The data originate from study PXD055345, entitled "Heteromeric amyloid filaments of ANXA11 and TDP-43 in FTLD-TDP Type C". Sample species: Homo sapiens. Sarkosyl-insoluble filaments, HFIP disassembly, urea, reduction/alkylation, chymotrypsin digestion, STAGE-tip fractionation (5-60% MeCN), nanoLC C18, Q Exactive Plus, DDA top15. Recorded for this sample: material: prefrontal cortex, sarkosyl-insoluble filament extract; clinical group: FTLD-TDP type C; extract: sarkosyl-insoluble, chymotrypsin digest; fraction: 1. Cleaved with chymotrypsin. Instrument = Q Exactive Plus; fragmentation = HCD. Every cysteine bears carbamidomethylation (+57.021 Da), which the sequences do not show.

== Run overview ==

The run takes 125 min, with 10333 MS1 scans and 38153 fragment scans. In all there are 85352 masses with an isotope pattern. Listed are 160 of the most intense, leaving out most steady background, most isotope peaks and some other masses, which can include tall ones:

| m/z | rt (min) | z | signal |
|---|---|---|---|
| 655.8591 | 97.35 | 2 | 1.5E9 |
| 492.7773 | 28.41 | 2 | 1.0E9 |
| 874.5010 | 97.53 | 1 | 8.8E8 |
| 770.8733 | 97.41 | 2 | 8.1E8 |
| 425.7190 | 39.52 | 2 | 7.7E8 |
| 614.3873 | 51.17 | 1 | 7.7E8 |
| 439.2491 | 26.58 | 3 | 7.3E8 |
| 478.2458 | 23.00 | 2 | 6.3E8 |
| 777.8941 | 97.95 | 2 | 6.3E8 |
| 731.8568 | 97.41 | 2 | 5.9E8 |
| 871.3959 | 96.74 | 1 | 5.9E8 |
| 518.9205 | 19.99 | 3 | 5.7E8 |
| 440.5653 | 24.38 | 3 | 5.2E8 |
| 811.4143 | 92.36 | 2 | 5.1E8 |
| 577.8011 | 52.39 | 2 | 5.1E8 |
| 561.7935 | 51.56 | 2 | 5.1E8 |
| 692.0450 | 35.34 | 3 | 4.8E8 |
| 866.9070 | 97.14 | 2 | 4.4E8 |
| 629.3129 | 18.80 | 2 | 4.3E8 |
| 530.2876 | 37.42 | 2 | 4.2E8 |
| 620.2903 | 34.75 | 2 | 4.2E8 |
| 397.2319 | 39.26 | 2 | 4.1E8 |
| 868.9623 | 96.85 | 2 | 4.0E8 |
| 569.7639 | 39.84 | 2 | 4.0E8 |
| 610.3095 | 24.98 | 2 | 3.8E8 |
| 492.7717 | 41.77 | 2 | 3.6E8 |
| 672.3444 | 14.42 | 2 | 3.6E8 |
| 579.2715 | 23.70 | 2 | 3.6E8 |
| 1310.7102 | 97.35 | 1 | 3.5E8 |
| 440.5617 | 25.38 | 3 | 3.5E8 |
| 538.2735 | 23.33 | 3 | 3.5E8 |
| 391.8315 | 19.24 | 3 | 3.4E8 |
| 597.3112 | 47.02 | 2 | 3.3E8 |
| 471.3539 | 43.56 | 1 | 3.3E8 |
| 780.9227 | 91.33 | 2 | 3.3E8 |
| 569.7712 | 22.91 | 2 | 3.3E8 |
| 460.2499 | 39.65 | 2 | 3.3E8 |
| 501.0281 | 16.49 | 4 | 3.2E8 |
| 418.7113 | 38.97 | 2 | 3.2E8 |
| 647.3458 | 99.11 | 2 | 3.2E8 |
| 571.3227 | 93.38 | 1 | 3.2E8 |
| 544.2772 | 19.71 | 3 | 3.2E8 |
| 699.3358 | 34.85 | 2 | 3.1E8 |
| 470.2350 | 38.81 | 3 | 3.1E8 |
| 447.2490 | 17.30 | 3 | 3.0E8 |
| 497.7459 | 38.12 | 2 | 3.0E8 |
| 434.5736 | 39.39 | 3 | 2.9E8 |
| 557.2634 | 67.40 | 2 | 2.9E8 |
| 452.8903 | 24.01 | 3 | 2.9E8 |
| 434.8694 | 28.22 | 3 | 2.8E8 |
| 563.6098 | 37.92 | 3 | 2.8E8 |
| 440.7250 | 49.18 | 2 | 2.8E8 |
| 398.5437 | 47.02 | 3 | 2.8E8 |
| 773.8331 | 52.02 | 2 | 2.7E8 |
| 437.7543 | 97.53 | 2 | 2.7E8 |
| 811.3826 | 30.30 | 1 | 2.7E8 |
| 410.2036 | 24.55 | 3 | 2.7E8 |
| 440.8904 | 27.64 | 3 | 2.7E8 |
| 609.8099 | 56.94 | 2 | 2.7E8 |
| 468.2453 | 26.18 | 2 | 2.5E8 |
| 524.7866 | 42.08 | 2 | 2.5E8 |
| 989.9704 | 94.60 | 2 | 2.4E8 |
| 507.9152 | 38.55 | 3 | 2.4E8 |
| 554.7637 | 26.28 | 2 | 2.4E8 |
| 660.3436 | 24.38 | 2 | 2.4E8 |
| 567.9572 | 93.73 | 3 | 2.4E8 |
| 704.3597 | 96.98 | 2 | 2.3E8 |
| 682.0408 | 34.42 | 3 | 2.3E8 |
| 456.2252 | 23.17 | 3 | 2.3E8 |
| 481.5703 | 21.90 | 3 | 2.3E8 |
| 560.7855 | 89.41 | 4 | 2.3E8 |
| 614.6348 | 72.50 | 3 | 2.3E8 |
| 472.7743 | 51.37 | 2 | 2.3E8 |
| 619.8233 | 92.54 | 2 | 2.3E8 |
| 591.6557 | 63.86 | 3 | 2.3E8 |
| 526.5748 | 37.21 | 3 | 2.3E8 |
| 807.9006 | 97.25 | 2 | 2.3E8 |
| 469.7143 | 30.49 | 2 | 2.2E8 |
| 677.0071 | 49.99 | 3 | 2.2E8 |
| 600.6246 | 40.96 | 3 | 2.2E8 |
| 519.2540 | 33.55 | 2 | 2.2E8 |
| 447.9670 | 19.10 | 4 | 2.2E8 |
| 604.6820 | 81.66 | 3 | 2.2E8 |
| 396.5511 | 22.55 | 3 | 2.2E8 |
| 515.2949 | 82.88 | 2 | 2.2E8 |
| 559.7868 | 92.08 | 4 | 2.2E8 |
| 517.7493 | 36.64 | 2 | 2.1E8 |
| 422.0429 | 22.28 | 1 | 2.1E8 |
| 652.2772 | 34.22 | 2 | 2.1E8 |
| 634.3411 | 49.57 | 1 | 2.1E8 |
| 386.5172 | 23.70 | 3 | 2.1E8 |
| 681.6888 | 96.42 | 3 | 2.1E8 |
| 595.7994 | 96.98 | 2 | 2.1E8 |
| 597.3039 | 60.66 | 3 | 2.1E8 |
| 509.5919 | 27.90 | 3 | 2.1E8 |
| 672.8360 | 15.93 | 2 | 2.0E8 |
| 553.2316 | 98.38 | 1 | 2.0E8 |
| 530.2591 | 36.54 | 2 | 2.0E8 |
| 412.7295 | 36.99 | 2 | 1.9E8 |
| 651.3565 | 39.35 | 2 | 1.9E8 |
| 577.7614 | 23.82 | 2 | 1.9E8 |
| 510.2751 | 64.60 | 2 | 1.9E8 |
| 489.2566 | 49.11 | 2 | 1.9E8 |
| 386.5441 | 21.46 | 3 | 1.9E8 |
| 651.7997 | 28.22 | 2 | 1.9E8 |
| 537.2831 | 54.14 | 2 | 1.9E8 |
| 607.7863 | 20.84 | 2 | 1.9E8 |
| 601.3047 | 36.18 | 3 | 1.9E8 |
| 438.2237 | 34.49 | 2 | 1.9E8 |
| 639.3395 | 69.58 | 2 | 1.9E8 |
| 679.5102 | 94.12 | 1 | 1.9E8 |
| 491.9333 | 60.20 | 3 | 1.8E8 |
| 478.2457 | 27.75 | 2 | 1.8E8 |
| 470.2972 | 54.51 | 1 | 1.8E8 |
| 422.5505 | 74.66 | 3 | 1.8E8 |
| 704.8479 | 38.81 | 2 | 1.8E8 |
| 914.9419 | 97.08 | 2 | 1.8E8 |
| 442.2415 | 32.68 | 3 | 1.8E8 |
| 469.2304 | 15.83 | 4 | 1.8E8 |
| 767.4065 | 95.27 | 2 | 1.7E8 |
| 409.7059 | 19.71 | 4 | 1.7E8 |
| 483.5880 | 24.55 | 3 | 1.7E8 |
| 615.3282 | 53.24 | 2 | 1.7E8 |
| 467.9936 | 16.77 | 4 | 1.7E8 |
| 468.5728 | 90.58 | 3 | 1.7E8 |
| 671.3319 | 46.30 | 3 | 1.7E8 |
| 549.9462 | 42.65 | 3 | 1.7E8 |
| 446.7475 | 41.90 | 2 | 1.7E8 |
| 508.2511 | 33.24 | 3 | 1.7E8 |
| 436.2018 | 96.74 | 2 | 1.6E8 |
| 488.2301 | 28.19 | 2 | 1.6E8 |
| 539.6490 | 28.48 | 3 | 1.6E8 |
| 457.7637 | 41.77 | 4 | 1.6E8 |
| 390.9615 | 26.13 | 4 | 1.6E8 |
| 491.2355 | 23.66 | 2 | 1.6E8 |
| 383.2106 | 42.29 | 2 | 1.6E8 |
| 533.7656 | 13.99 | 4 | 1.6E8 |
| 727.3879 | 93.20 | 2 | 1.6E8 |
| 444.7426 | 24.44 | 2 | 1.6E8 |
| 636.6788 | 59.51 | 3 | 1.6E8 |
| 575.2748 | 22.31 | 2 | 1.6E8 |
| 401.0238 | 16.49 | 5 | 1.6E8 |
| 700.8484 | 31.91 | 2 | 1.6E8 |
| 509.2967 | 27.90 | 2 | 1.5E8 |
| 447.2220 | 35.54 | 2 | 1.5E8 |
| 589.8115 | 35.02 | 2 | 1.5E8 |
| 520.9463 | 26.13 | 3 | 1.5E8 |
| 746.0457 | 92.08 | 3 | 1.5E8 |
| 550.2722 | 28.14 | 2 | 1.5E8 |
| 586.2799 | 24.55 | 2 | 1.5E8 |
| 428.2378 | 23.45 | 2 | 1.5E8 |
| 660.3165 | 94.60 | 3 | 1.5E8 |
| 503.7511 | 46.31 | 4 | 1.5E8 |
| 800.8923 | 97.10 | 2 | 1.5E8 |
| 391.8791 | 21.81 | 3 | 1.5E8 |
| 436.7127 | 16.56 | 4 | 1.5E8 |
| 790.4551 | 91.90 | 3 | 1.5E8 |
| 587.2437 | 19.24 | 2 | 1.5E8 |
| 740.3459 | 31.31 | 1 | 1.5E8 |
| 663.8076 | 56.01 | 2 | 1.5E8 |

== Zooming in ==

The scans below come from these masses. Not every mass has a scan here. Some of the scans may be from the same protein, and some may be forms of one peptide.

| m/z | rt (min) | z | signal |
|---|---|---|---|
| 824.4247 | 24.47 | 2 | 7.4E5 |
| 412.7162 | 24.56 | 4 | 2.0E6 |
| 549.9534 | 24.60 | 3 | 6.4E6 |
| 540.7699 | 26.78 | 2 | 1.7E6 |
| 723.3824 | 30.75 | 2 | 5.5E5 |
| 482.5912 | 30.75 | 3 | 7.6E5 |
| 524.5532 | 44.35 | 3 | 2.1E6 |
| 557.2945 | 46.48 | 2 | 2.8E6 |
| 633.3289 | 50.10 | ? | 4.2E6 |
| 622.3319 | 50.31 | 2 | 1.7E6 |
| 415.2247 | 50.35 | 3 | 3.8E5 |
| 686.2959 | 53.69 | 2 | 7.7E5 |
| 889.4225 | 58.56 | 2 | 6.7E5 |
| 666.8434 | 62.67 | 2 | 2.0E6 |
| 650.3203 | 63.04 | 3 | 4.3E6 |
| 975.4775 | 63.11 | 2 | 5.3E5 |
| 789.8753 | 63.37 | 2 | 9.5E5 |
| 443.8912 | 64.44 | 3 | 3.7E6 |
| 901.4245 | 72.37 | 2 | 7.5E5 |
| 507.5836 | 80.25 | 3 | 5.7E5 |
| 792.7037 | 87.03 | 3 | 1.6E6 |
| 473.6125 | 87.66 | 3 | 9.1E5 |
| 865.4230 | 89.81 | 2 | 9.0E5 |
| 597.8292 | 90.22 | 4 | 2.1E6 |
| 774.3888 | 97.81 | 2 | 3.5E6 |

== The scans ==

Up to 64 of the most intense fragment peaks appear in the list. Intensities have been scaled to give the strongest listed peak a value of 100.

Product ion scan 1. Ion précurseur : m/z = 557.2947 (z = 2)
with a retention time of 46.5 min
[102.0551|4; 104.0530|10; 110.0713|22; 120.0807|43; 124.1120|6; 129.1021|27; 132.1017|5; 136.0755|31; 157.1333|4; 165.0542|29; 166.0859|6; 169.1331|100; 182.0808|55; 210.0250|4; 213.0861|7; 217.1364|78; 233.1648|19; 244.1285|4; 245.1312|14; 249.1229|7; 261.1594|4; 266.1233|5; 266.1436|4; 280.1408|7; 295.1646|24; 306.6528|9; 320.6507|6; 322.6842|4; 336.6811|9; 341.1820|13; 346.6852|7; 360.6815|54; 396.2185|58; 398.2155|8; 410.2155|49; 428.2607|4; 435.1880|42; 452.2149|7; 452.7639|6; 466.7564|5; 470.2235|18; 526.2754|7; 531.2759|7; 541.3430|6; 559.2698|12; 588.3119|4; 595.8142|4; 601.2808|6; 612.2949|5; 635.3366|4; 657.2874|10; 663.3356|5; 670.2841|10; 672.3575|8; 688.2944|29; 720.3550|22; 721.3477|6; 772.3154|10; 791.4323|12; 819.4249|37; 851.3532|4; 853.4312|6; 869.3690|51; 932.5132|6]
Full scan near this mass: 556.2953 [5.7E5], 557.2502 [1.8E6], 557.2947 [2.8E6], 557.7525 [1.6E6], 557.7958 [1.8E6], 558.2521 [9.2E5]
Possible identities:
#1 FLHQHGVIY, probability 99%
Protein: Protein kinase C epsilon type (PRKCE, Q02156)
Fragment ions: 110.0713 imm. H; 120.0807 imm. F; 136.0755 imm. Y; 182.0808 y1; 233.1648 a2; 261.1594 b2; 295.1646 y2; 360.6815 b6^2+; 398.2155 b3; 410.2155 b7^2+; 466.7564 b8^2+; 526.2754 b4; 588.3119 y5; 635.3366 a5; 663.3356 b5; 720.3550 b6; 791.4323 a7; 819.4249 b7; 853.4312 y7; 932.5132 b8

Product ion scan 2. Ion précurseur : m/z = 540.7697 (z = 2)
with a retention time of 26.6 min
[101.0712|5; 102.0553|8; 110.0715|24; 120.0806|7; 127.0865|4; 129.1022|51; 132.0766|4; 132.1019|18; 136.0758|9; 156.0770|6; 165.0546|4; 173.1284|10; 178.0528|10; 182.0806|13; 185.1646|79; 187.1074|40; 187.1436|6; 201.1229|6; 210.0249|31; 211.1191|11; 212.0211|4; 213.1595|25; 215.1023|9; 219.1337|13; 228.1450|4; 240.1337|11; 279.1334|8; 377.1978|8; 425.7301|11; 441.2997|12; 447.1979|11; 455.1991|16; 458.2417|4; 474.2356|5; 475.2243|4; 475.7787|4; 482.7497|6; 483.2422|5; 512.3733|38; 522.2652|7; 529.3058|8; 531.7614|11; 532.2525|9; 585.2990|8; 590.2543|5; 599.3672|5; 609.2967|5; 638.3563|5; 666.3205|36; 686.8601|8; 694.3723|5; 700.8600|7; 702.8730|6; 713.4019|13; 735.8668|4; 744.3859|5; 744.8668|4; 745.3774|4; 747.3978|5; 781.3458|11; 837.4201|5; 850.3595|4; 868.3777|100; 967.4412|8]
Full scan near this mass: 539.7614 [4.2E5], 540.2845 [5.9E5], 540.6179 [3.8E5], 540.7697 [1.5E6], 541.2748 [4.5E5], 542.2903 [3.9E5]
Possible identities:
#1 LVSDGSSRPY, probability 99%
Protein: NADH dehydrogenase [ubiquinone] iron-sulfur protein 2, mitochondrial (NDUFS2, O75306)
Fragment ions: 136.0758 imm. Y; 182.0806 y1; 185.1646 a2; 213.1595 b2; 279.1334 y2; 475.2243 y9-H2O^2+; 522.2652 y4; 531.7614 parent-H2O^2+; 532.2525 parent-NH3^2+; 609.2967 y5; 666.3205 y6; 781.3458 y7; 850.3595 y8-H2O; 868.3777 y8; 967.4412 y9

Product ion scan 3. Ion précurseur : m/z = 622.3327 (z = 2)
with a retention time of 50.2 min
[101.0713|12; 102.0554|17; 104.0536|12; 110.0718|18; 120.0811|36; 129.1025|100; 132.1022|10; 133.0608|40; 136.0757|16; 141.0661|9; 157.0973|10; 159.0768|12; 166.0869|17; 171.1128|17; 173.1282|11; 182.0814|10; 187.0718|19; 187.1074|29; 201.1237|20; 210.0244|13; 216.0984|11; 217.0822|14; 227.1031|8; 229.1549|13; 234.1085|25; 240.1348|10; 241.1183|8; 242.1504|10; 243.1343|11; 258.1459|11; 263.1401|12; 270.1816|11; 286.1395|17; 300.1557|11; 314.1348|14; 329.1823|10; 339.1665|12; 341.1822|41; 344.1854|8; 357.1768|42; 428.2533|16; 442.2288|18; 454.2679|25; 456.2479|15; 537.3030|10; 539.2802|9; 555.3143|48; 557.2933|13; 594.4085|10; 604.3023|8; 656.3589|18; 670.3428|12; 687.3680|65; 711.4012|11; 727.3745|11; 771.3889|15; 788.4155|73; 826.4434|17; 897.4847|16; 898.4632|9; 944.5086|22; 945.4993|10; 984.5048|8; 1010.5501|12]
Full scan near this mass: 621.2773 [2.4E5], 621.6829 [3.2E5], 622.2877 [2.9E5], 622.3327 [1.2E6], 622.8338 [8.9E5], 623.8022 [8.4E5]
Possible identities:
#1 ADLGVTPDKITN, probability 99%
Protein: Protein kinase C epsilon type (PRKCE, Q02156)
Fragment ions: 133.0608 y1; 159.0768 a2; 187.0718 b2; 216.0984 y2-H2O; 217.0822 y2-NH3; 234.1085 y2; 240.1348 internal GVT-H2O; 258.1459 internal GVT; 270.1816 internal LGV; 286.1395 internal DLG; 300.1557 b3; 314.1348 internal TPD; 329.1823 y3-H2O; 339.1665 b4-H2O; 341.1822 internal PDK; 344.1854 y6^2+; 357.1768 b4; 428.2533 a5; 442.2288 internal TPDK; 454.2679 internal PDKI; 456.2479 b5; 539.2802 b6-H2O; 555.3143 internal PDKIT; 557.2933 b6; 670.3428 y6-NH3; 687.3680 y6; 771.3889 y7-NH3; 788.4155 y7; 944.5086 y9; 1010.5501 b10

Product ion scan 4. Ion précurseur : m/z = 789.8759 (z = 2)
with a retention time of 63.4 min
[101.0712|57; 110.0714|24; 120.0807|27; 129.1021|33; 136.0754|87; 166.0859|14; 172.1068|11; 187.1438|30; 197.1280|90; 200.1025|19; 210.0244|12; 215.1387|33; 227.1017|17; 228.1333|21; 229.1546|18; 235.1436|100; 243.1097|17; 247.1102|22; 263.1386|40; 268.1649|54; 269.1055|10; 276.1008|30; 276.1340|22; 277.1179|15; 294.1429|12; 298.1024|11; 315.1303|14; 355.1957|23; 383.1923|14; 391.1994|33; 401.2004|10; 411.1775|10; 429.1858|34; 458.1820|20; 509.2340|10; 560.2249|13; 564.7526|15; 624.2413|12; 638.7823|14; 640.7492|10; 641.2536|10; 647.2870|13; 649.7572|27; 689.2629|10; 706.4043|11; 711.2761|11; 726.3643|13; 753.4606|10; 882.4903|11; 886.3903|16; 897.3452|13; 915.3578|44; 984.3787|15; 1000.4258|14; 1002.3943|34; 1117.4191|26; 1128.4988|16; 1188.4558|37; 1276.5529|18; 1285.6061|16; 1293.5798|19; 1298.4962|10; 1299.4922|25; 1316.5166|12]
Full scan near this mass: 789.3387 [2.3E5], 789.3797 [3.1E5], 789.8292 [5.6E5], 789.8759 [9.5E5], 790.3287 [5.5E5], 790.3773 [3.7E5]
Possible identities:
#1 LTAPEKIEECNQF, probability 99%
Protein: Patatin-like phospholipase domain-containing protein 4 (PNPLA4, P41247)
Fragment ions: 101.0712 imm. Q; 120.0807 imm. F; 166.0859 y1; 187.1438 a2; 197.1280 b2-H2O; 215.1387 b2; 268.1649 b3-H2O; 276.1340 y2-H2O; 277.1179 y2-NH3; 294.1429 y2; 355.1957 internal PEK; 638.7823 y10-NH3^2+; 647.2870 y10^2+; 726.3643 internal PEKIEE; 753.4606 b7; 882.4903 b8; 1276.5529 y10-NH3; 1285.6061 b11; 1293.5798 y10
Looks chimeric with: YVQADSPEEMHSW (2+), giving 263.1386 b2; 391.1994 b3; 429.1858 y3; 560.2249 y4; 1002.3943 y8; 1117.4191 y9; 1188.4558 y10; 1316.5166 y11

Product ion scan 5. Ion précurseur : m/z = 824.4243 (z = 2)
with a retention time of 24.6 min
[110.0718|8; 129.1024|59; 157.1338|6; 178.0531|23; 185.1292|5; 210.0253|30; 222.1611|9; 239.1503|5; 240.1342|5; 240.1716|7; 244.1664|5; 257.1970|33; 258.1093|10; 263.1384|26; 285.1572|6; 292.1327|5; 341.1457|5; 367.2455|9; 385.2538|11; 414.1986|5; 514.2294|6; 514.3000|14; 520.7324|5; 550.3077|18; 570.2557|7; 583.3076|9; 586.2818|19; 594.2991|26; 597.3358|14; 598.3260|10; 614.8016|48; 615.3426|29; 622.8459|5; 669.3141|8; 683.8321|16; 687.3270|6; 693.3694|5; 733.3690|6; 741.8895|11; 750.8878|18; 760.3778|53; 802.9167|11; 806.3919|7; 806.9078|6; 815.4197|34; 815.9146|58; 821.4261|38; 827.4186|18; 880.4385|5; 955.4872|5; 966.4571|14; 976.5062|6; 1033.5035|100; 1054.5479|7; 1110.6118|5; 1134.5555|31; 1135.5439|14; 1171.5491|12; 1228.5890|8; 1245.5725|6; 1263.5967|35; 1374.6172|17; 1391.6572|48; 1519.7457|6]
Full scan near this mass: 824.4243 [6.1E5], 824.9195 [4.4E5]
Possible identities:
#1 KKQETPDQVGSQRF, probability 99%
Protein: Protein kinase C epsilon type (PRKCE, Q02156)
Fragment ions: 240.1716 b2-NH3; 257.1970 b2; 258.1093 internal QE; 285.1572 internal QVG; 341.1457 internal PDQ; 367.2455 b3-H2O; 385.2538 b3; 514.3000 b4; 594.2991 y5; 597.3358 b5-H2O; 598.3260 b5-NH3; 615.3426 b5; 687.3270 y12-H2O^2+; 693.3694 y6; 733.3690 b13-NH3^2+; 741.8895 b13^2+; 760.3778 y13^2+; 815.4197 parent-H2O^2+; 815.9146 parent-NH3^2+; 821.4261 y7; 827.4186 b7; 955.4872 b8; 1033.5035 y9; 1054.5479 b9; 1134.5555 y10; 1245.5725 y11-H2O; 1263.5967 y11; 1374.6172 y12-NH3; 1391.6572 y12; 1519.7457 y13

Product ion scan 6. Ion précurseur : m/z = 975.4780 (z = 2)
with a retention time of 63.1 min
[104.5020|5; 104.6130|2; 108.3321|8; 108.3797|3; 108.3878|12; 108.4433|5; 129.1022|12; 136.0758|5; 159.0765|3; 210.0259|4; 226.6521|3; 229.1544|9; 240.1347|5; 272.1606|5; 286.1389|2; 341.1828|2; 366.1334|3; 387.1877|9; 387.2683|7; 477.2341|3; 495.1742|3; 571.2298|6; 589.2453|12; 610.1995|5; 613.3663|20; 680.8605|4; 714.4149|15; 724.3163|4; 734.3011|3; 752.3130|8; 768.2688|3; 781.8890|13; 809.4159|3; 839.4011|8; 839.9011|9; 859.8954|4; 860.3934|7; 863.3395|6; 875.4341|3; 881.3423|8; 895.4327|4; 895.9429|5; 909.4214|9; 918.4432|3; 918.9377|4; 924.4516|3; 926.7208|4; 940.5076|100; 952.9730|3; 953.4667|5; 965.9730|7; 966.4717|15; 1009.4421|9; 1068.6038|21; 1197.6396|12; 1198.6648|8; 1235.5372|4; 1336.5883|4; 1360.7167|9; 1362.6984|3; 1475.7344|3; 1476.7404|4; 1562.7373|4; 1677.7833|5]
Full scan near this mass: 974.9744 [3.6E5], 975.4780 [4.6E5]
Possible identities:
#1 TGIDSDYEKPETPERVL via the M+1 peak, probability 99%
Protein: Bifunctional 3'-phosphoadenosine 5'-phosphosulfate synthase 2 (PAPSS2, O95340)
Fragment ions: 136.0758 imm. Y; 159.0765 b2; 272.1606 b3; 286.1389 internal GID; 387.1877 b4; 387.2683 y3; 495.1742 internal SDYE; 571.2298 b6-H2O; 589.2453 b6; 613.3663 y5; 680.8605 y11^2+; 714.4149 y6; 724.3163 a7; 734.3011 b7-H2O; 752.3130 b7; 781.8890 y13^2+; 839.4011 y14^2+; 839.9011 y14^2+ 13C; 859.8954 b15^2+; 860.3934 b15^2+ 13C; 863.3395 b8-H2O; 881.3423 b8; 895.9429 y15^2+; 909.4214 b16^2+; 924.4516 y16^2+; 940.5076 y8; 965.9730 parent-H2O^2+; 966.4717 parent-NH3^2+; 1009.4421 b9; 1068.6038 y9; 1197.6396 y10; 1235.5372 b11; 1336.5883 b12; 1360.7167 y11; 1475.7344 y12; 1476.7404 y12 13C; 1677.7833 y14

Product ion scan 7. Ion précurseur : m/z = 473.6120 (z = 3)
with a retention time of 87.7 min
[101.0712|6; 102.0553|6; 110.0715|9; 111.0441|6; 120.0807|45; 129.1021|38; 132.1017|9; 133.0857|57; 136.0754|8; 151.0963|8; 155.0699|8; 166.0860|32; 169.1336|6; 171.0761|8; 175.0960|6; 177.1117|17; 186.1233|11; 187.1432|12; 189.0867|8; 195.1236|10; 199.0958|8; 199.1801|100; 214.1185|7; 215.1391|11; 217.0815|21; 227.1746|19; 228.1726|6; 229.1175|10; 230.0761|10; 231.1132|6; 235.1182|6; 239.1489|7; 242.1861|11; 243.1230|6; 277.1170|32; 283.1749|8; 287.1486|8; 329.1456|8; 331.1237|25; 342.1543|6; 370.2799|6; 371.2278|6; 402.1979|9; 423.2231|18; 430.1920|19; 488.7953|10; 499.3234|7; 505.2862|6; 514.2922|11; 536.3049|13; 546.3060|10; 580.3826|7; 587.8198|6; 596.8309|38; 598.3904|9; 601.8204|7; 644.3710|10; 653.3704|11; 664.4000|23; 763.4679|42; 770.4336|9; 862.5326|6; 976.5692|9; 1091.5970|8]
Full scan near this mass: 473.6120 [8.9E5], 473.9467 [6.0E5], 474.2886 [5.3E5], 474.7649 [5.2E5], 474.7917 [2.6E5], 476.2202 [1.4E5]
Possible identities:
#1 LLTDNVVKLKEF, probability 99%
Protein: Pentatricopeptide repeat-containing protein 2, mitochondrial (PTCD2, Q8WV60)
Fragment ions: 102.0553 imm. E; 120.0807 imm. F; 166.0860 y1; 186.1233 internal NV-CO; 187.1432 internal LT-CO; 189.0867 internal TD-CO; 199.1801 a2; 214.1185 internal NV; 215.1391 internal LT; 217.0815 internal TD; 227.1746 b2; 230.0761 internal DN; 242.1861 internal KL; 277.1170 y2-H2O; 329.1456 internal DNV; 331.1237 internal TDN; 370.2799 internal KLK; 371.2278 internal LKE; 423.2231 y3; 430.1920 internal TDNV; 488.7953 y8^2+; 499.3234 internal KLKE; 536.3049 y4; 546.3060 y9^2+; 587.8198 y10-H2O^2+; 596.8309 y10^2+; 644.3710 y11-H2O^2+; 653.3704 y11^2+; 664.4000 y5; 763.4679 y6; 862.5326 y7; 976.5692 y8; 1091.5970 y9

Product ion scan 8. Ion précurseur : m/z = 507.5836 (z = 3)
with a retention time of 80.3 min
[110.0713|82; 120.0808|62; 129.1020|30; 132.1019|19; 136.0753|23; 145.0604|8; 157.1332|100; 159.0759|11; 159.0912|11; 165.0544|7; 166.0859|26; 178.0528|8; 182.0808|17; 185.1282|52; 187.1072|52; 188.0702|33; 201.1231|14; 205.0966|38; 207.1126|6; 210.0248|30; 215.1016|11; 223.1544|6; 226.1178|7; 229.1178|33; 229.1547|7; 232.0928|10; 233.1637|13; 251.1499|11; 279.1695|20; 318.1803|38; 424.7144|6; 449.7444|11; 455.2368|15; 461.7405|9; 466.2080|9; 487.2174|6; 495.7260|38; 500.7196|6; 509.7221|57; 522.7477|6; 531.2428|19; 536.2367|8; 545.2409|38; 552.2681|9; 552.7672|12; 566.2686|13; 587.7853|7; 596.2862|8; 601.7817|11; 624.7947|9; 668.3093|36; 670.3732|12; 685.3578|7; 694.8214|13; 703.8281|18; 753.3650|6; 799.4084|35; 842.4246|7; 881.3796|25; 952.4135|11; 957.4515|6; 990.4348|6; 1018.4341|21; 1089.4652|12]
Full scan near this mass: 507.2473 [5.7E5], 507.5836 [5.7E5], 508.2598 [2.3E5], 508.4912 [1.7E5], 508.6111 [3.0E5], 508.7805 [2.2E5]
Possible identities:
#1 LASGSFDKCVHIW via the M+1 peak, probability 99%
Protein: F-box-like/WD repeat-containing protein TBL1XR1 (TBL1XR1, Q9BZK7) (or a close relative)
Fragment ions: 110.0713 imm. H; 120.0808 imm. F; 157.1332 a2; 159.0912 imm. W; 185.1282 b2; 205.0966 y1; 232.0928 internal SGS; 318.1803 y2; 455.2368 y3; 552.7672 y8^2+; 596.2862 y9^2+; 601.7817 b11^2+; 624.7947 y10^2+; 668.3093 y11^2+; 694.8214 y12-H2O^2+; 703.8281 y12^2+; 842.4246 y6; 957.4515 y7

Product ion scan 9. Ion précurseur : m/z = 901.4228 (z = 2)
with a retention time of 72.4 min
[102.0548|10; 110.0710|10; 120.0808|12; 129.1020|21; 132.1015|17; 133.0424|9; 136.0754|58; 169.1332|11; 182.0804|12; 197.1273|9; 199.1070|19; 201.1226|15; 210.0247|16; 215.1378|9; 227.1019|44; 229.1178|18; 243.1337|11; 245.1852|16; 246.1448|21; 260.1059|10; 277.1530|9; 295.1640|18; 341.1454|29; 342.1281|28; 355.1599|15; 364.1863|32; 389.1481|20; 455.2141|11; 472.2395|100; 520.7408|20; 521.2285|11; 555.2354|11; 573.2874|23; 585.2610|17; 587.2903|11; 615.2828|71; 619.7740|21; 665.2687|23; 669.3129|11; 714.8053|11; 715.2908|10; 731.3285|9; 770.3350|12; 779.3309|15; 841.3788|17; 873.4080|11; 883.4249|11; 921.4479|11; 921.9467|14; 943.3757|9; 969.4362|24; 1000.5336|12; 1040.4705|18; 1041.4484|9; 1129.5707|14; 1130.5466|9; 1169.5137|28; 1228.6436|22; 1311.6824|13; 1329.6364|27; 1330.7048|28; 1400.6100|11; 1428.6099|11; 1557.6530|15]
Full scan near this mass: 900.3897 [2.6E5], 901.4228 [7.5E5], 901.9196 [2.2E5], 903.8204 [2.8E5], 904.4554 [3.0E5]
Possible identities:
#1 REGGSGAPEQAECVELL, probability 99%
Protein: Vacuolar protein sorting-associated protein 51 homolog (VPS51, Q9UID3)
Fragment ions: 102.0548 imm. E; 132.1015 y1; 133.0424 imm. C(cam); 245.1852 y2; 355.1599 internal PEQ; 389.1481 internal ECV; 520.7408 b11^2+; 555.2354 internal PEQAE; 585.2610 b12^2+; 587.2903 a7; 615.2828 b7; 714.8053 b14^2+; 779.3309 b15^2+; 841.3788 b9; 969.4362 b10; 1040.4705 b11; 1169.5137 b12; 1400.6100 a14; 1428.6099 b14; 1557.6530 b15

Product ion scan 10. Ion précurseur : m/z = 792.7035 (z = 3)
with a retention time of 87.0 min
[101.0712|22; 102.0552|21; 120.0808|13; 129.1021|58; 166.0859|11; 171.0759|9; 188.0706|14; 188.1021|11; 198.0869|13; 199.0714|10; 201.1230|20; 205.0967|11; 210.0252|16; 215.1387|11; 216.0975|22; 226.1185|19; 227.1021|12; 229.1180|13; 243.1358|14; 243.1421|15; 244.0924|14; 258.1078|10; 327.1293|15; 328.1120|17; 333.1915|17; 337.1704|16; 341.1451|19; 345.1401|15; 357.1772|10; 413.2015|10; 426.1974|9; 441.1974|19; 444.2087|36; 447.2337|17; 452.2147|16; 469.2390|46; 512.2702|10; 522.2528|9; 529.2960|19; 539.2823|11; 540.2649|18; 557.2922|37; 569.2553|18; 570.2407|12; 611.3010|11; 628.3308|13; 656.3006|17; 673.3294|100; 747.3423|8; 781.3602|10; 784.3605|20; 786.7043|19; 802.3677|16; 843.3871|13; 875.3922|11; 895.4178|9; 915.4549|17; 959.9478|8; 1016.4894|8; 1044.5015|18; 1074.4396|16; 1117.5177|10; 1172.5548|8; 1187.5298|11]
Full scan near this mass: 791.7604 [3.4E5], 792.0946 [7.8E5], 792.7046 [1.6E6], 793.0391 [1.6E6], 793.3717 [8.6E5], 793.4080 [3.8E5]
Possible identities:
#1 QSELESCKELQELEPENKW, probability 99%
Protein: Geranylgeranyl transferase type-2 subunit alpha (RABGGTA, Q92696)
Fragment ions: 101.0712 a1; 102.0552 imm. E; 188.1021 a2; 198.0869 b2-H2O; 199.0714 b2-NH3; 205.0967 y1; 215.1387 internal EL-CO; 216.0975 b2; 227.1021 internal EP; 243.1358 internal EL; 244.0924 internal EN; 258.1078 internal QE; 327.1293 b3-H2O; 328.1120 b3-NH3; 333.1915 y2; 337.1704 y5^2+; 341.1451 internal PEN; 345.1401 b3; 441.1974 b4-NH3; 447.2337 y3; 469.2390 internal PENK; 569.2553 b5-H2O; 570.2407 b5-NH3; 673.3294 y5; 784.3605 y6-H2O; 786.7043 parent-H2O^3+; 802.3677 y6; 843.3871 b14-H2O^2+; 895.4178 y14^2+; 915.4549 y7; 959.9478 y15^2+; 1016.4894 y16^2+; 1044.5015 y8; 1074.4396 b9-NH3; 1172.5548 y9; 1187.5298 b10-NH3

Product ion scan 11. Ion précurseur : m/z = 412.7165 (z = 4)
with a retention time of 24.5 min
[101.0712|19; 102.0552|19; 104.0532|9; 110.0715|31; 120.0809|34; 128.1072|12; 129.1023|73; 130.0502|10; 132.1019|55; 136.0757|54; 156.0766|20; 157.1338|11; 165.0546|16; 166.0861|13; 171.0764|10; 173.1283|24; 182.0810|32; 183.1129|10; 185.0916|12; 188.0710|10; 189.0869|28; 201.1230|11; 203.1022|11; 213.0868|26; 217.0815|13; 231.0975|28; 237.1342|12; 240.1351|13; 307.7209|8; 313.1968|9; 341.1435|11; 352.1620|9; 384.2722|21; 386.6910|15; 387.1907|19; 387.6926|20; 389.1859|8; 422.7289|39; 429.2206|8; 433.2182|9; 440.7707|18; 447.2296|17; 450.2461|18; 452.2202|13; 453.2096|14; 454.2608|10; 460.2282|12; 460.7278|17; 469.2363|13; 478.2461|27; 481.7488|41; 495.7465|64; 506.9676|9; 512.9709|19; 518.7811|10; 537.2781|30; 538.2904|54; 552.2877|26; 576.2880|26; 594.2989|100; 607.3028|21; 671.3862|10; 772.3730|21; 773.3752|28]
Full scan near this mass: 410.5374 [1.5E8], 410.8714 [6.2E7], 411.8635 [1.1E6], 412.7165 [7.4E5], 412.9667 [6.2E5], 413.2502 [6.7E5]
Possible identities:
#1 KKQETPDQVGSQRF, probability 90%
Protein: Protein kinase C epsilon type (PRKCE, Q02156)
Fragment ions: 101.0712 imm. Q; 102.0552 imm. E; 120.0809 imm. F; 129.1023 b2^2+; 166.0861 y1; 341.1435 internal PDQ; 429.2206 internal GSQR; 433.2182 y3-NH3; 450.2461 y3; 469.2363 b8-H2O^2+; 478.2461 b8^2+; 537.2781 y4; 576.2880 y5-H2O; 594.2989 y5

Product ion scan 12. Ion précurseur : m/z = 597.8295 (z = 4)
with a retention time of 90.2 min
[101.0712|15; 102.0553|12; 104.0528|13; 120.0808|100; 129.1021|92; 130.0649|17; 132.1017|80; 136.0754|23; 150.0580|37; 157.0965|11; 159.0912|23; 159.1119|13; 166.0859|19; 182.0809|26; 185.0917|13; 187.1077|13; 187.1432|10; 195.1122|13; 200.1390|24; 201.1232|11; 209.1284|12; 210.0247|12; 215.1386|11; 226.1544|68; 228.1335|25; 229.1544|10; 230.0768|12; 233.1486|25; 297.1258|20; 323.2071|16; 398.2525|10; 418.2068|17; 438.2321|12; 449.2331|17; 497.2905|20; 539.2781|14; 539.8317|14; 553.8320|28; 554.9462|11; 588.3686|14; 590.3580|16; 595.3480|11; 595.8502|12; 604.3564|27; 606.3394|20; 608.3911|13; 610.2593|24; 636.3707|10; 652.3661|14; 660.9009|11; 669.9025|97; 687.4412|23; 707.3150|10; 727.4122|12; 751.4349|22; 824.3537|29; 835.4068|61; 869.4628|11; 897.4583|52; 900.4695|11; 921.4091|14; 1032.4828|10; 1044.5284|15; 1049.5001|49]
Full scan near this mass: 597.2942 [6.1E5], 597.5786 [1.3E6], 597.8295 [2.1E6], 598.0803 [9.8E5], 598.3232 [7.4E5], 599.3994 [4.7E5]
Possible identities:
#1 KPPPWNDVDPPKDTIVKNITL via the M+1 peak, probability 99%
Protein: NADH dehydrogenase [ubiquinone] iron-sulfur protein 2, mitochondrial (NDUFS2, O75306)
Fragment ions: 132.1017 y1; 159.0912 imm. W; 209.1284 b2-NH3; 215.1386 y2-H2O; 226.1544 b2; 233.1486 y2; 323.2071 b3; 418.2068 b7^2+; 438.2321 internal DPPK; 539.2781 internal PPKDT; 588.3686 y5; 606.3394 b5; 610.2593 internal PPWND; 652.3661 internal PPKDTI; 660.9009 y12-H2O^2+; 669.9025 y12^2+; 687.4412 y6; 707.3150 internal PPPWND; 727.4122 y13^2+; 835.4068 b7; 900.4695 b16^2+; 1032.4828 b9-NH3; 1049.5001 b9

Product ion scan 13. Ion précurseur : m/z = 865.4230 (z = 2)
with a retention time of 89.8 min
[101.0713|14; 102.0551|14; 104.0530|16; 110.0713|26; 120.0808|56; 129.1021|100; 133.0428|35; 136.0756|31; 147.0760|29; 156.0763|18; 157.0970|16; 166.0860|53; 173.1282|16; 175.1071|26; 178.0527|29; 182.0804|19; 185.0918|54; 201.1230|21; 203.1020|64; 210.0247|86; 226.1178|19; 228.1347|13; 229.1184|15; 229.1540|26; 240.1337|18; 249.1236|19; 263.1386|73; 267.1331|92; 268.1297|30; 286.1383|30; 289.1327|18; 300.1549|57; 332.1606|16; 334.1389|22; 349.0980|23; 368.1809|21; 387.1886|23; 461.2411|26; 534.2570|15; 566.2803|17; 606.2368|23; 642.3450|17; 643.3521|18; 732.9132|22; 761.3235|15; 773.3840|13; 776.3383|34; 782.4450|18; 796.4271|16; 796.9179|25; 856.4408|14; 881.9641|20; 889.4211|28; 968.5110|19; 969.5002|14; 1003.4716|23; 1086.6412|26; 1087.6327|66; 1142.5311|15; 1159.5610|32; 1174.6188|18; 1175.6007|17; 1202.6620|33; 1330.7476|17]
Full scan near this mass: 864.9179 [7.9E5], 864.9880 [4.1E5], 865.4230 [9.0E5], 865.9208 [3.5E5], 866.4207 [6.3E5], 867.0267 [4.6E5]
Possible identities:
#1 GMCKEGILNGVTTTTF via the M+1 peak, probability 99%
Protein: Protein kinase C epsilon type (PRKCE, Q02156)
Fragment ions: 102.0551 imm. E; 104.0530 imm. M; 120.0808 imm. F; 133.0428 imm. C(cam); 166.0860 y1; 249.1236 y2-H2O; 267.1331 y2; 300.1549 internal EGI; 349.0980 b3; 368.1809 y3; 606.2368 b5; 773.3840 b15-H2O^2+; 776.3383 b7; 889.4211 b8; 1003.4716 b9; 1142.5311 b11-NH3; 1159.5610 b11

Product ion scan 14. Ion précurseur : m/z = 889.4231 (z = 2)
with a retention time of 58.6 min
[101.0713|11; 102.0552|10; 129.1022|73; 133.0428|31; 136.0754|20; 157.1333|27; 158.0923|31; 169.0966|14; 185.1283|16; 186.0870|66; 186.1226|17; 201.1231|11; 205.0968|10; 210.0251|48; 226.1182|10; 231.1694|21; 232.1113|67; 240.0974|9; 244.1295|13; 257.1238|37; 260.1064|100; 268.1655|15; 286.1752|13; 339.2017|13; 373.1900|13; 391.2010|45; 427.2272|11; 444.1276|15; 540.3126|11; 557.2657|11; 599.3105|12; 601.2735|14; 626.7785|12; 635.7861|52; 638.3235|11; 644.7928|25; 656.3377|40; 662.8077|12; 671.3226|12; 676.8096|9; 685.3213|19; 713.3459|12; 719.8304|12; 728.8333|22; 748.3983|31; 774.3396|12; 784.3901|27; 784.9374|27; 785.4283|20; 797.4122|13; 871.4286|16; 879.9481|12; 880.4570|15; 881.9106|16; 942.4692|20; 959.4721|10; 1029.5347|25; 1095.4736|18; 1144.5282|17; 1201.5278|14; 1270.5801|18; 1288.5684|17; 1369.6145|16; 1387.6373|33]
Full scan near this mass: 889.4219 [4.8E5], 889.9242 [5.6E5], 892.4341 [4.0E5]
Possible identities:
#1 NAAGDKVGASASDGSVCVL, probability 99%
Protein: F-box-like/WD repeat-containing protein TBL1XR1 (TBL1XR1, Q9BZK7)
Fragment ions: 133.0428 imm. C(cam); 158.0923 a2; 186.0870 b2; 231.1694 y2; 232.1113 internal VC-CO; 240.0974 b3-NH3; 244.1295 internal DK; 257.1238 b3; 260.1064 internal VC; 373.1900 y3-H2O; 391.2010 y3; 557.2657 b6; 601.2735 b14^2+; 635.7861 b15-H2O^2+; 638.3235 b7-H2O; 644.7928 b15^2+; 656.3377 b7; 685.3213 b16-H2O^2+; 713.3459 b8; 774.3396 b17^2+; 784.3901 b9; 871.4286 b10; 942.4692 b11; 1144.5282 b13; 1201.5278 b14; 1270.5801 b15-H2O; 1288.5684 b15; 1369.6145 b16-H2O; 1387.6373 b16

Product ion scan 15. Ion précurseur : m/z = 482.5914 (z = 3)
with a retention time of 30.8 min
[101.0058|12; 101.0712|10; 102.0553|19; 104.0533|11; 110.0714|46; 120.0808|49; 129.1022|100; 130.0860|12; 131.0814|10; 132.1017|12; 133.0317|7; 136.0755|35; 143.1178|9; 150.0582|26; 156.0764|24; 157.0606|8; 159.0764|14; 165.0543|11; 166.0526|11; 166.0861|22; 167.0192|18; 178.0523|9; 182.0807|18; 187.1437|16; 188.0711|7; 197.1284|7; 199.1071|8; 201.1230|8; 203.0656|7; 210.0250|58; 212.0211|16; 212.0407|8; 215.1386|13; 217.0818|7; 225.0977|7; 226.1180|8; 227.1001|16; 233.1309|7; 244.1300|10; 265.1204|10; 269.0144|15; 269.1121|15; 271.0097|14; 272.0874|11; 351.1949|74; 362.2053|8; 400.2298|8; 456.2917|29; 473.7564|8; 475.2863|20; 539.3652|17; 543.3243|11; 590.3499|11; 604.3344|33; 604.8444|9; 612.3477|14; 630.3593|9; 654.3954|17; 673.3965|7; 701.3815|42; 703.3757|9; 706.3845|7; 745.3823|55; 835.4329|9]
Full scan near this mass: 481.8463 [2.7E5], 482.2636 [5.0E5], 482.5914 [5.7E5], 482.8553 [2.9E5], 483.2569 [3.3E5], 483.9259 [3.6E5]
Possible identities:
#1 SRLVSSDPEINTK, probability 99%
Protein: Nuclear migration protein nudC (NUDC, Q9Y266)
Fragment ions: 102.0553 imm. E; 129.1022 y1-H2O; 130.0860 y1-NH3; 351.1949 y6^2+; 362.2053 y3; 456.2917 b4; 475.2863 y4; 543.3243 b5; 604.3344 y5; 612.3477 b6-H2O; 630.3593 b6; 701.3815 y6; 745.3823 b7

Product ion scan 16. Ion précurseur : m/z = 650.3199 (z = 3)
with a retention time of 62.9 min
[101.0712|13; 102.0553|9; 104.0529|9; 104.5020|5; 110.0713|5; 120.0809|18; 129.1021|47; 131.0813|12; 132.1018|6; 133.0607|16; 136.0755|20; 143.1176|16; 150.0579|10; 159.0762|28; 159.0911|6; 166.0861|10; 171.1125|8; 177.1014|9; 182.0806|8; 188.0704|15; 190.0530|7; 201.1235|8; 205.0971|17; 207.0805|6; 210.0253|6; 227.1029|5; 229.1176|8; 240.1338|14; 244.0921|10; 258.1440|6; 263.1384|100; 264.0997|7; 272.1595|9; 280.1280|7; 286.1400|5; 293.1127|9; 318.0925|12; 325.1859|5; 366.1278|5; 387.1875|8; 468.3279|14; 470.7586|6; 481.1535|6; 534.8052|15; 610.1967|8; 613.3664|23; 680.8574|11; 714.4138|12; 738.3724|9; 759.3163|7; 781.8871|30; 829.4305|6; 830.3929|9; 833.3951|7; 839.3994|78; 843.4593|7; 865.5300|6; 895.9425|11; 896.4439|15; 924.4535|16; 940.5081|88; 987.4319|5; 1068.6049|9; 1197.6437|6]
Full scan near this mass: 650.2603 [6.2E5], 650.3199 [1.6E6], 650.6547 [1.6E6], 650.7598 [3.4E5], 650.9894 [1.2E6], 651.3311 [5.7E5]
Possible identities:
#1 TGIDSDYEKPETPERVL, probability 99%
Protein: Bifunctional 3'-phosphoadenosine 5'-phosphosulfate synthase 2 (PAPSS2, O95340)
Fragment ions: 102.0553 imm. E; 131.0813 a2; 132.1018 y1; 136.0755 imm. Y; 143.1176 internal GI-CO; 159.0762 b2; 171.1125 internal GI; 201.1235 internal ID-CO; 227.1029 internal PE; 229.1176 internal ID; 240.1338 internal EK-H2O; 258.1440 internal EK; 272.1595 b3; 286.1400 internal GID; 293.1127 internal YE; 318.0925 internal DSD; 366.1278 internal SDY; 387.1875 b4; 470.7586 y8^2+; 481.1535 internal DSDY; 534.8052 y9^2+; 613.3664 y5; 680.8574 y11^2+; 714.4138 y6; 738.3724 y12^2+; 781.8871 y13^2+; 830.3929 y14-H2O^2+; 839.3994 y14^2+; 843.4593 y7; 895.9425 y15^2+; 896.4439 y15^2+ 13C; 924.4535 y16^2+; 940.5081 y8; 1068.6049 y9; 1197.6437 y10

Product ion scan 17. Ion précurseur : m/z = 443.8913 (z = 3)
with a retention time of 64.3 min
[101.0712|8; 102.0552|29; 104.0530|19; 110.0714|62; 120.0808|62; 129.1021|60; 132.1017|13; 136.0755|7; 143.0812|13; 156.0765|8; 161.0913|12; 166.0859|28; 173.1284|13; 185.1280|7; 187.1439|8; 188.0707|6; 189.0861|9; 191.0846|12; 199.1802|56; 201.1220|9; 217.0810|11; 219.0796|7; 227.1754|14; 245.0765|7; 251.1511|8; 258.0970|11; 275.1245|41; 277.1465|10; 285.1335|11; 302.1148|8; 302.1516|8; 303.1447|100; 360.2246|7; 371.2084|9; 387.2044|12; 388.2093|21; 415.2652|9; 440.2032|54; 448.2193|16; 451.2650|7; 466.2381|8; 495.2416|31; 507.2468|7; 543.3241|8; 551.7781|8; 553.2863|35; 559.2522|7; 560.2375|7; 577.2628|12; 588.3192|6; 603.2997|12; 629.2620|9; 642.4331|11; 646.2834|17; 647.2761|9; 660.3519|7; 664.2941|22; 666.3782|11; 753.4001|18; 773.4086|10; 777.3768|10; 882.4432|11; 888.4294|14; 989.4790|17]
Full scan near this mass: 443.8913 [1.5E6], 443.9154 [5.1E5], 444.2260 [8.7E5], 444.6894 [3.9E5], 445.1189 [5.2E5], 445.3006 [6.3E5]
Possible identities:
#1 KTSMESLIHHF, probability 99%
Protein: NADH dehydrogenase [ubiquinone] iron-sulfur protein 2, mitochondrial (NDUFS2, O75306)
Fragment ions: 102.0552 imm. E; 104.0530 imm. M; 110.0714 imm. H; 120.0808 imm. F; 161.0913 internal TS-CO; 166.0859 y1; 173.1284 internal SL-CO; 189.0861 internal TS; 191.0846 internal SM-CO; 199.1802 internal LI-CO; 201.1220 internal SL; 217.0810 internal ES; 219.0796 internal SM; 227.1754 internal LI; 251.1511 internal IH; 275.1245 internal HH; 277.1465 y4^2+; 285.1335 y2-H2O; 303.1447 y2; 388.2093 internal IHH; 440.2032 y3; 448.2193 b4; 451.2650 internal SLIH; 507.2468 y8^2+; 553.2863 y4; 559.2522 b5-H2O; 560.2375 b5-NH3; 577.2628 b5; 646.2834 b6-H2O; 664.2941 b6; 753.4001 y6; 777.3768 b7; 882.4432 y7

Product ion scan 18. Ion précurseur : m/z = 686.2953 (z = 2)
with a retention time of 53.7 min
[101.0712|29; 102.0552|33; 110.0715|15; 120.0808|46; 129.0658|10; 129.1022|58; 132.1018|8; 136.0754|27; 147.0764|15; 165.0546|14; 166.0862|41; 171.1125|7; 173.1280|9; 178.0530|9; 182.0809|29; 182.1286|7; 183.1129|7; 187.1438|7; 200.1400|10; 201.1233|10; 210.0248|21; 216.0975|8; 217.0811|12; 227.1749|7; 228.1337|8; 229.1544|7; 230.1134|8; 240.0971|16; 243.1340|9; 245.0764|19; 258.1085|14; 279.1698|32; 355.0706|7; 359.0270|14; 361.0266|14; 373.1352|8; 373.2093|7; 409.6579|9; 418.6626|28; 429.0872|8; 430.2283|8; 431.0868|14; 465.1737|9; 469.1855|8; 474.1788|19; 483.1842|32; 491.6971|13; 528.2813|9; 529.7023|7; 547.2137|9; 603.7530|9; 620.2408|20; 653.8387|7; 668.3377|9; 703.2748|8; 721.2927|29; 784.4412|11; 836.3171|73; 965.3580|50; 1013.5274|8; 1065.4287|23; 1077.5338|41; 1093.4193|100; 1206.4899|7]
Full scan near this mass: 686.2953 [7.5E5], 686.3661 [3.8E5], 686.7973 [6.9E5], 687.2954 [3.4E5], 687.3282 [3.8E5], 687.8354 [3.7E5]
Possible identities:
#1 CRDSTTDEQLF, probability 99%
Protein: Geranylgeranyl transferase type-2 subunit alpha (RABGGTA, Q92696)
Fragment ions: 101.0712 imm. Q; 102.0552 imm. E; 120.0808 imm. F; 166.0862 y1; 217.0811 internal TD; 230.1134 internal EQ-CO; 240.0971 internal EQ-H2O; 245.0764 internal DE; 258.1085 internal EQ; 279.1698 y2; 373.1352 internal DEQ; 409.6579 b7-H2O^2+; 418.6626 b7^2+; 474.1788 b8-H2O^2+; 483.1842 b8^2+; 547.2137 b9^2+; 603.7530 b10^2+; 620.2408 b5; 703.2748 b6-H2O; 721.2927 b6; 836.3171 b7; 965.3580 b8; 1065.4287 a9; 1093.4193 b9

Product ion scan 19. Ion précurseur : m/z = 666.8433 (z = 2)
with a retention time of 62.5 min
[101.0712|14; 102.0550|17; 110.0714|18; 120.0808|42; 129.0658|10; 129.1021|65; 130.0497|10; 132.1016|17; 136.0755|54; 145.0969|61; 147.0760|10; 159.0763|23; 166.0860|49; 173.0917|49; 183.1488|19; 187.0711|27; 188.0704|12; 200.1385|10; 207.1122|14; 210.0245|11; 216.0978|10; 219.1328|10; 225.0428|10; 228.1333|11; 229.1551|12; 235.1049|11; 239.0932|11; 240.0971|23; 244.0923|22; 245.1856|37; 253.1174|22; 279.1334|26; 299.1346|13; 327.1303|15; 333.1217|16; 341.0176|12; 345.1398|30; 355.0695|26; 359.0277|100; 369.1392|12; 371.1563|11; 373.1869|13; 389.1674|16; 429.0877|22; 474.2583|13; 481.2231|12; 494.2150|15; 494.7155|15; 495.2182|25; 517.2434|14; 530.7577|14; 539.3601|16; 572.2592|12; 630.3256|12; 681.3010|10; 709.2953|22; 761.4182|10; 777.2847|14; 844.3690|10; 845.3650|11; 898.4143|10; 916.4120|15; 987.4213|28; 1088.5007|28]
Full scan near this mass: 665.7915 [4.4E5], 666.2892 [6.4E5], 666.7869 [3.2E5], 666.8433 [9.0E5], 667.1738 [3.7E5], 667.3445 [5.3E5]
Possible identities:
#1 TAGDVQKECVLL, probability 99%
Protein: Geranylgeranyl transferase type-2 subunit alpha (RABGGTA, Q92696)
Fragment ions: 101.0712 imm. Q; 102.0550 imm. E; 132.1016 y1; 145.0969 a2; 173.0917 b2; 244.0923 internal AGD; 245.1856 y2; 327.1303 b4-H2O; 345.1398 b4; 373.1869 internal CVL; 495.2182 b9^2+; 517.2434 internal KECV; 761.4182 y6; 1088.5007 b10

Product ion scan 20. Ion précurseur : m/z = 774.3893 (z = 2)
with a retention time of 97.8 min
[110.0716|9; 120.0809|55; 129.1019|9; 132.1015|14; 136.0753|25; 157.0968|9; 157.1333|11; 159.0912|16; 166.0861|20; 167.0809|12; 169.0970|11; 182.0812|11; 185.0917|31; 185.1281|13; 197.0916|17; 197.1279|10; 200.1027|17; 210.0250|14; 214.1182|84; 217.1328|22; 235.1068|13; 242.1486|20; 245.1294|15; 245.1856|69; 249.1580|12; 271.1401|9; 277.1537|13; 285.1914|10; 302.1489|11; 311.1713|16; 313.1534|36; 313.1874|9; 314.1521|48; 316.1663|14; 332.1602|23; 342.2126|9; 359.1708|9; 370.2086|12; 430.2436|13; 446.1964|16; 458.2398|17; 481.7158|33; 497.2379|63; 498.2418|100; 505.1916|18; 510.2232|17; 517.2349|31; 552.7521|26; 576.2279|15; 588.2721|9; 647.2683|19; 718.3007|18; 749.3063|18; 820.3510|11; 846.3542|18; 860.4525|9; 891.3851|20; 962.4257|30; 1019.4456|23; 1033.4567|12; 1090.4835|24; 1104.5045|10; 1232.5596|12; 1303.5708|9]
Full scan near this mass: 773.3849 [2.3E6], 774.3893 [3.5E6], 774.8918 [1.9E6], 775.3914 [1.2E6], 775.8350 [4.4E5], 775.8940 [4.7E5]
Possible identities:
#1 VNPFPDYEAAAGALL, probability 99%
Protein: LanC-like protein 2 (LANCL2, Q9NS86)
Fragment ions: 120.0809 imm. F; 132.1015 y1; 136.0753 imm. Y; 197.0916 b2-NH3; 200.1027 internal AAG; 214.1182 b2; 242.1486 internal GAL; 245.1856 y2; 271.1401 internal AAAG; 311.1713 b3; 313.1874 internal AGAL; 359.1708 internal NPF; 430.2436 a4; 458.2398 b4; 505.1916 internal PDYE; 576.2279 internal PDYEA; 647.2683 internal PDYEAA; 860.4525 y9-H2O; 962.4257 b8; 1033.4567 b9; 1104.5045 b10; 1232.5596 b12

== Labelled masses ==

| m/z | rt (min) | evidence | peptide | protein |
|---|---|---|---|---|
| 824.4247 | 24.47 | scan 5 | KKQETPDQVGSQRF | PRKCE |
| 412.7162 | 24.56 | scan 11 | KKQETPDQVGSQRF | PRKCE |
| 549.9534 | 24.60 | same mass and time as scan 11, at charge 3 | KKQETPDQVGSQRF | PRKCE |
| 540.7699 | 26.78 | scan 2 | LVSDGSSRPY | NDUFS2 |
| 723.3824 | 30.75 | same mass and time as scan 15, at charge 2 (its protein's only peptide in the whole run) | SRLVSSDPEINTK | NUDC (rests on one peptide) |
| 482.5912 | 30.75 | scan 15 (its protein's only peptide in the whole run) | SRLVSSDPEINTK | NUDC (rests on one peptide) |
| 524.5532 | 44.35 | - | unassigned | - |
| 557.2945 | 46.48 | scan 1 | FLHQHGVIY | PRKCE |
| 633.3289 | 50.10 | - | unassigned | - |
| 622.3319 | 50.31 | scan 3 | ADLGVTPDKITN | PRKCE |
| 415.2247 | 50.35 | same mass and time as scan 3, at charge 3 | ADLGVTPDKITN | PRKCE |
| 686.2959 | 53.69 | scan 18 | CRDSTTDEQLF | RABGGTA |
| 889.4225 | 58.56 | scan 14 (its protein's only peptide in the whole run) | NAAGDKVGASASDGSVCVL | TBL1XR1 (rests on one peptide) |
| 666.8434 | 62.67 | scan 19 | TAGDVQKECVLL | RABGGTA |
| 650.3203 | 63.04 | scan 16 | TGIDSDYEKPETPERVL | PAPSS2 |
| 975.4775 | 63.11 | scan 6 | TGIDSDYEKPETPERVL via the M+1 peak | PAPSS2 |
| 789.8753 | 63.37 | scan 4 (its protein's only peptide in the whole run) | LTAPEKIEECNQF | PNPLA4 (rests on one peptide) |
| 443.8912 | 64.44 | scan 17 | KTSMESLIHHF | NDUFS2 |
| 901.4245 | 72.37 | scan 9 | REGGSGAPEQAECVELL | VPS51 |
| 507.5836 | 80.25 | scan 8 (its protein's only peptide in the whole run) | LASGSFDKCVHIW via the M+1 peak | TBL1XR1 (or a close relative) (rests on one peptide) |
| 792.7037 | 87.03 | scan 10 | QSELESCKELQELEPENKW | RABGGTA |
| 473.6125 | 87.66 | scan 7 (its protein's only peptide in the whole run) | LLTDNVVKLKEF | PTCD2 (rests on one peptide) |
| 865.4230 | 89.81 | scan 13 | GMCKEGILNGVTTTTF via the M+1 peak | PRKCE |
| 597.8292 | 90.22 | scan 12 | KPPPWNDVDPPKDTIVKNITL via the M+1 peak | NDUFS2 |
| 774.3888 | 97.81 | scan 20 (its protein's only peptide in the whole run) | VNPFPDYEAAAGALL | LANCL2 (rests on one peptide) |

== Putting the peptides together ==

- Scans 1, 3, 5, 11 and 13: 4 peptides of Protein kinase C epsilon type (PRKCE, Q02156). These scans cover residues 224-237, 304-315, 522-530 and 552-567 of its 737 residues.
- Scans 2, 12 and 17: 3 peptides of NADH dehydrogenase [ubiquinone] iron-sulfur protein 2, mitochondrial (NDUFS2, O75306). These scans cover residues 62-82, 372-382 and 411-420 of its 463 residues.
- Scans 8 and 14: 2 peptides of F-box-like/WD repeat-containing protein TBL1XR1 (TBL1XR1, Q9BZK7). These scans cover residues 457-469 and 492-510 of its 514 residues. 1 of the peptides could also come from a close relative.
- Scans 10, 18 and 19: 3 peptides of Geranylgeranyl transferase type-2 subunit alpha (RABGGTA, Q92696). These scans cover residues 323-334, 342-352 and 365-383 of its 567 residues.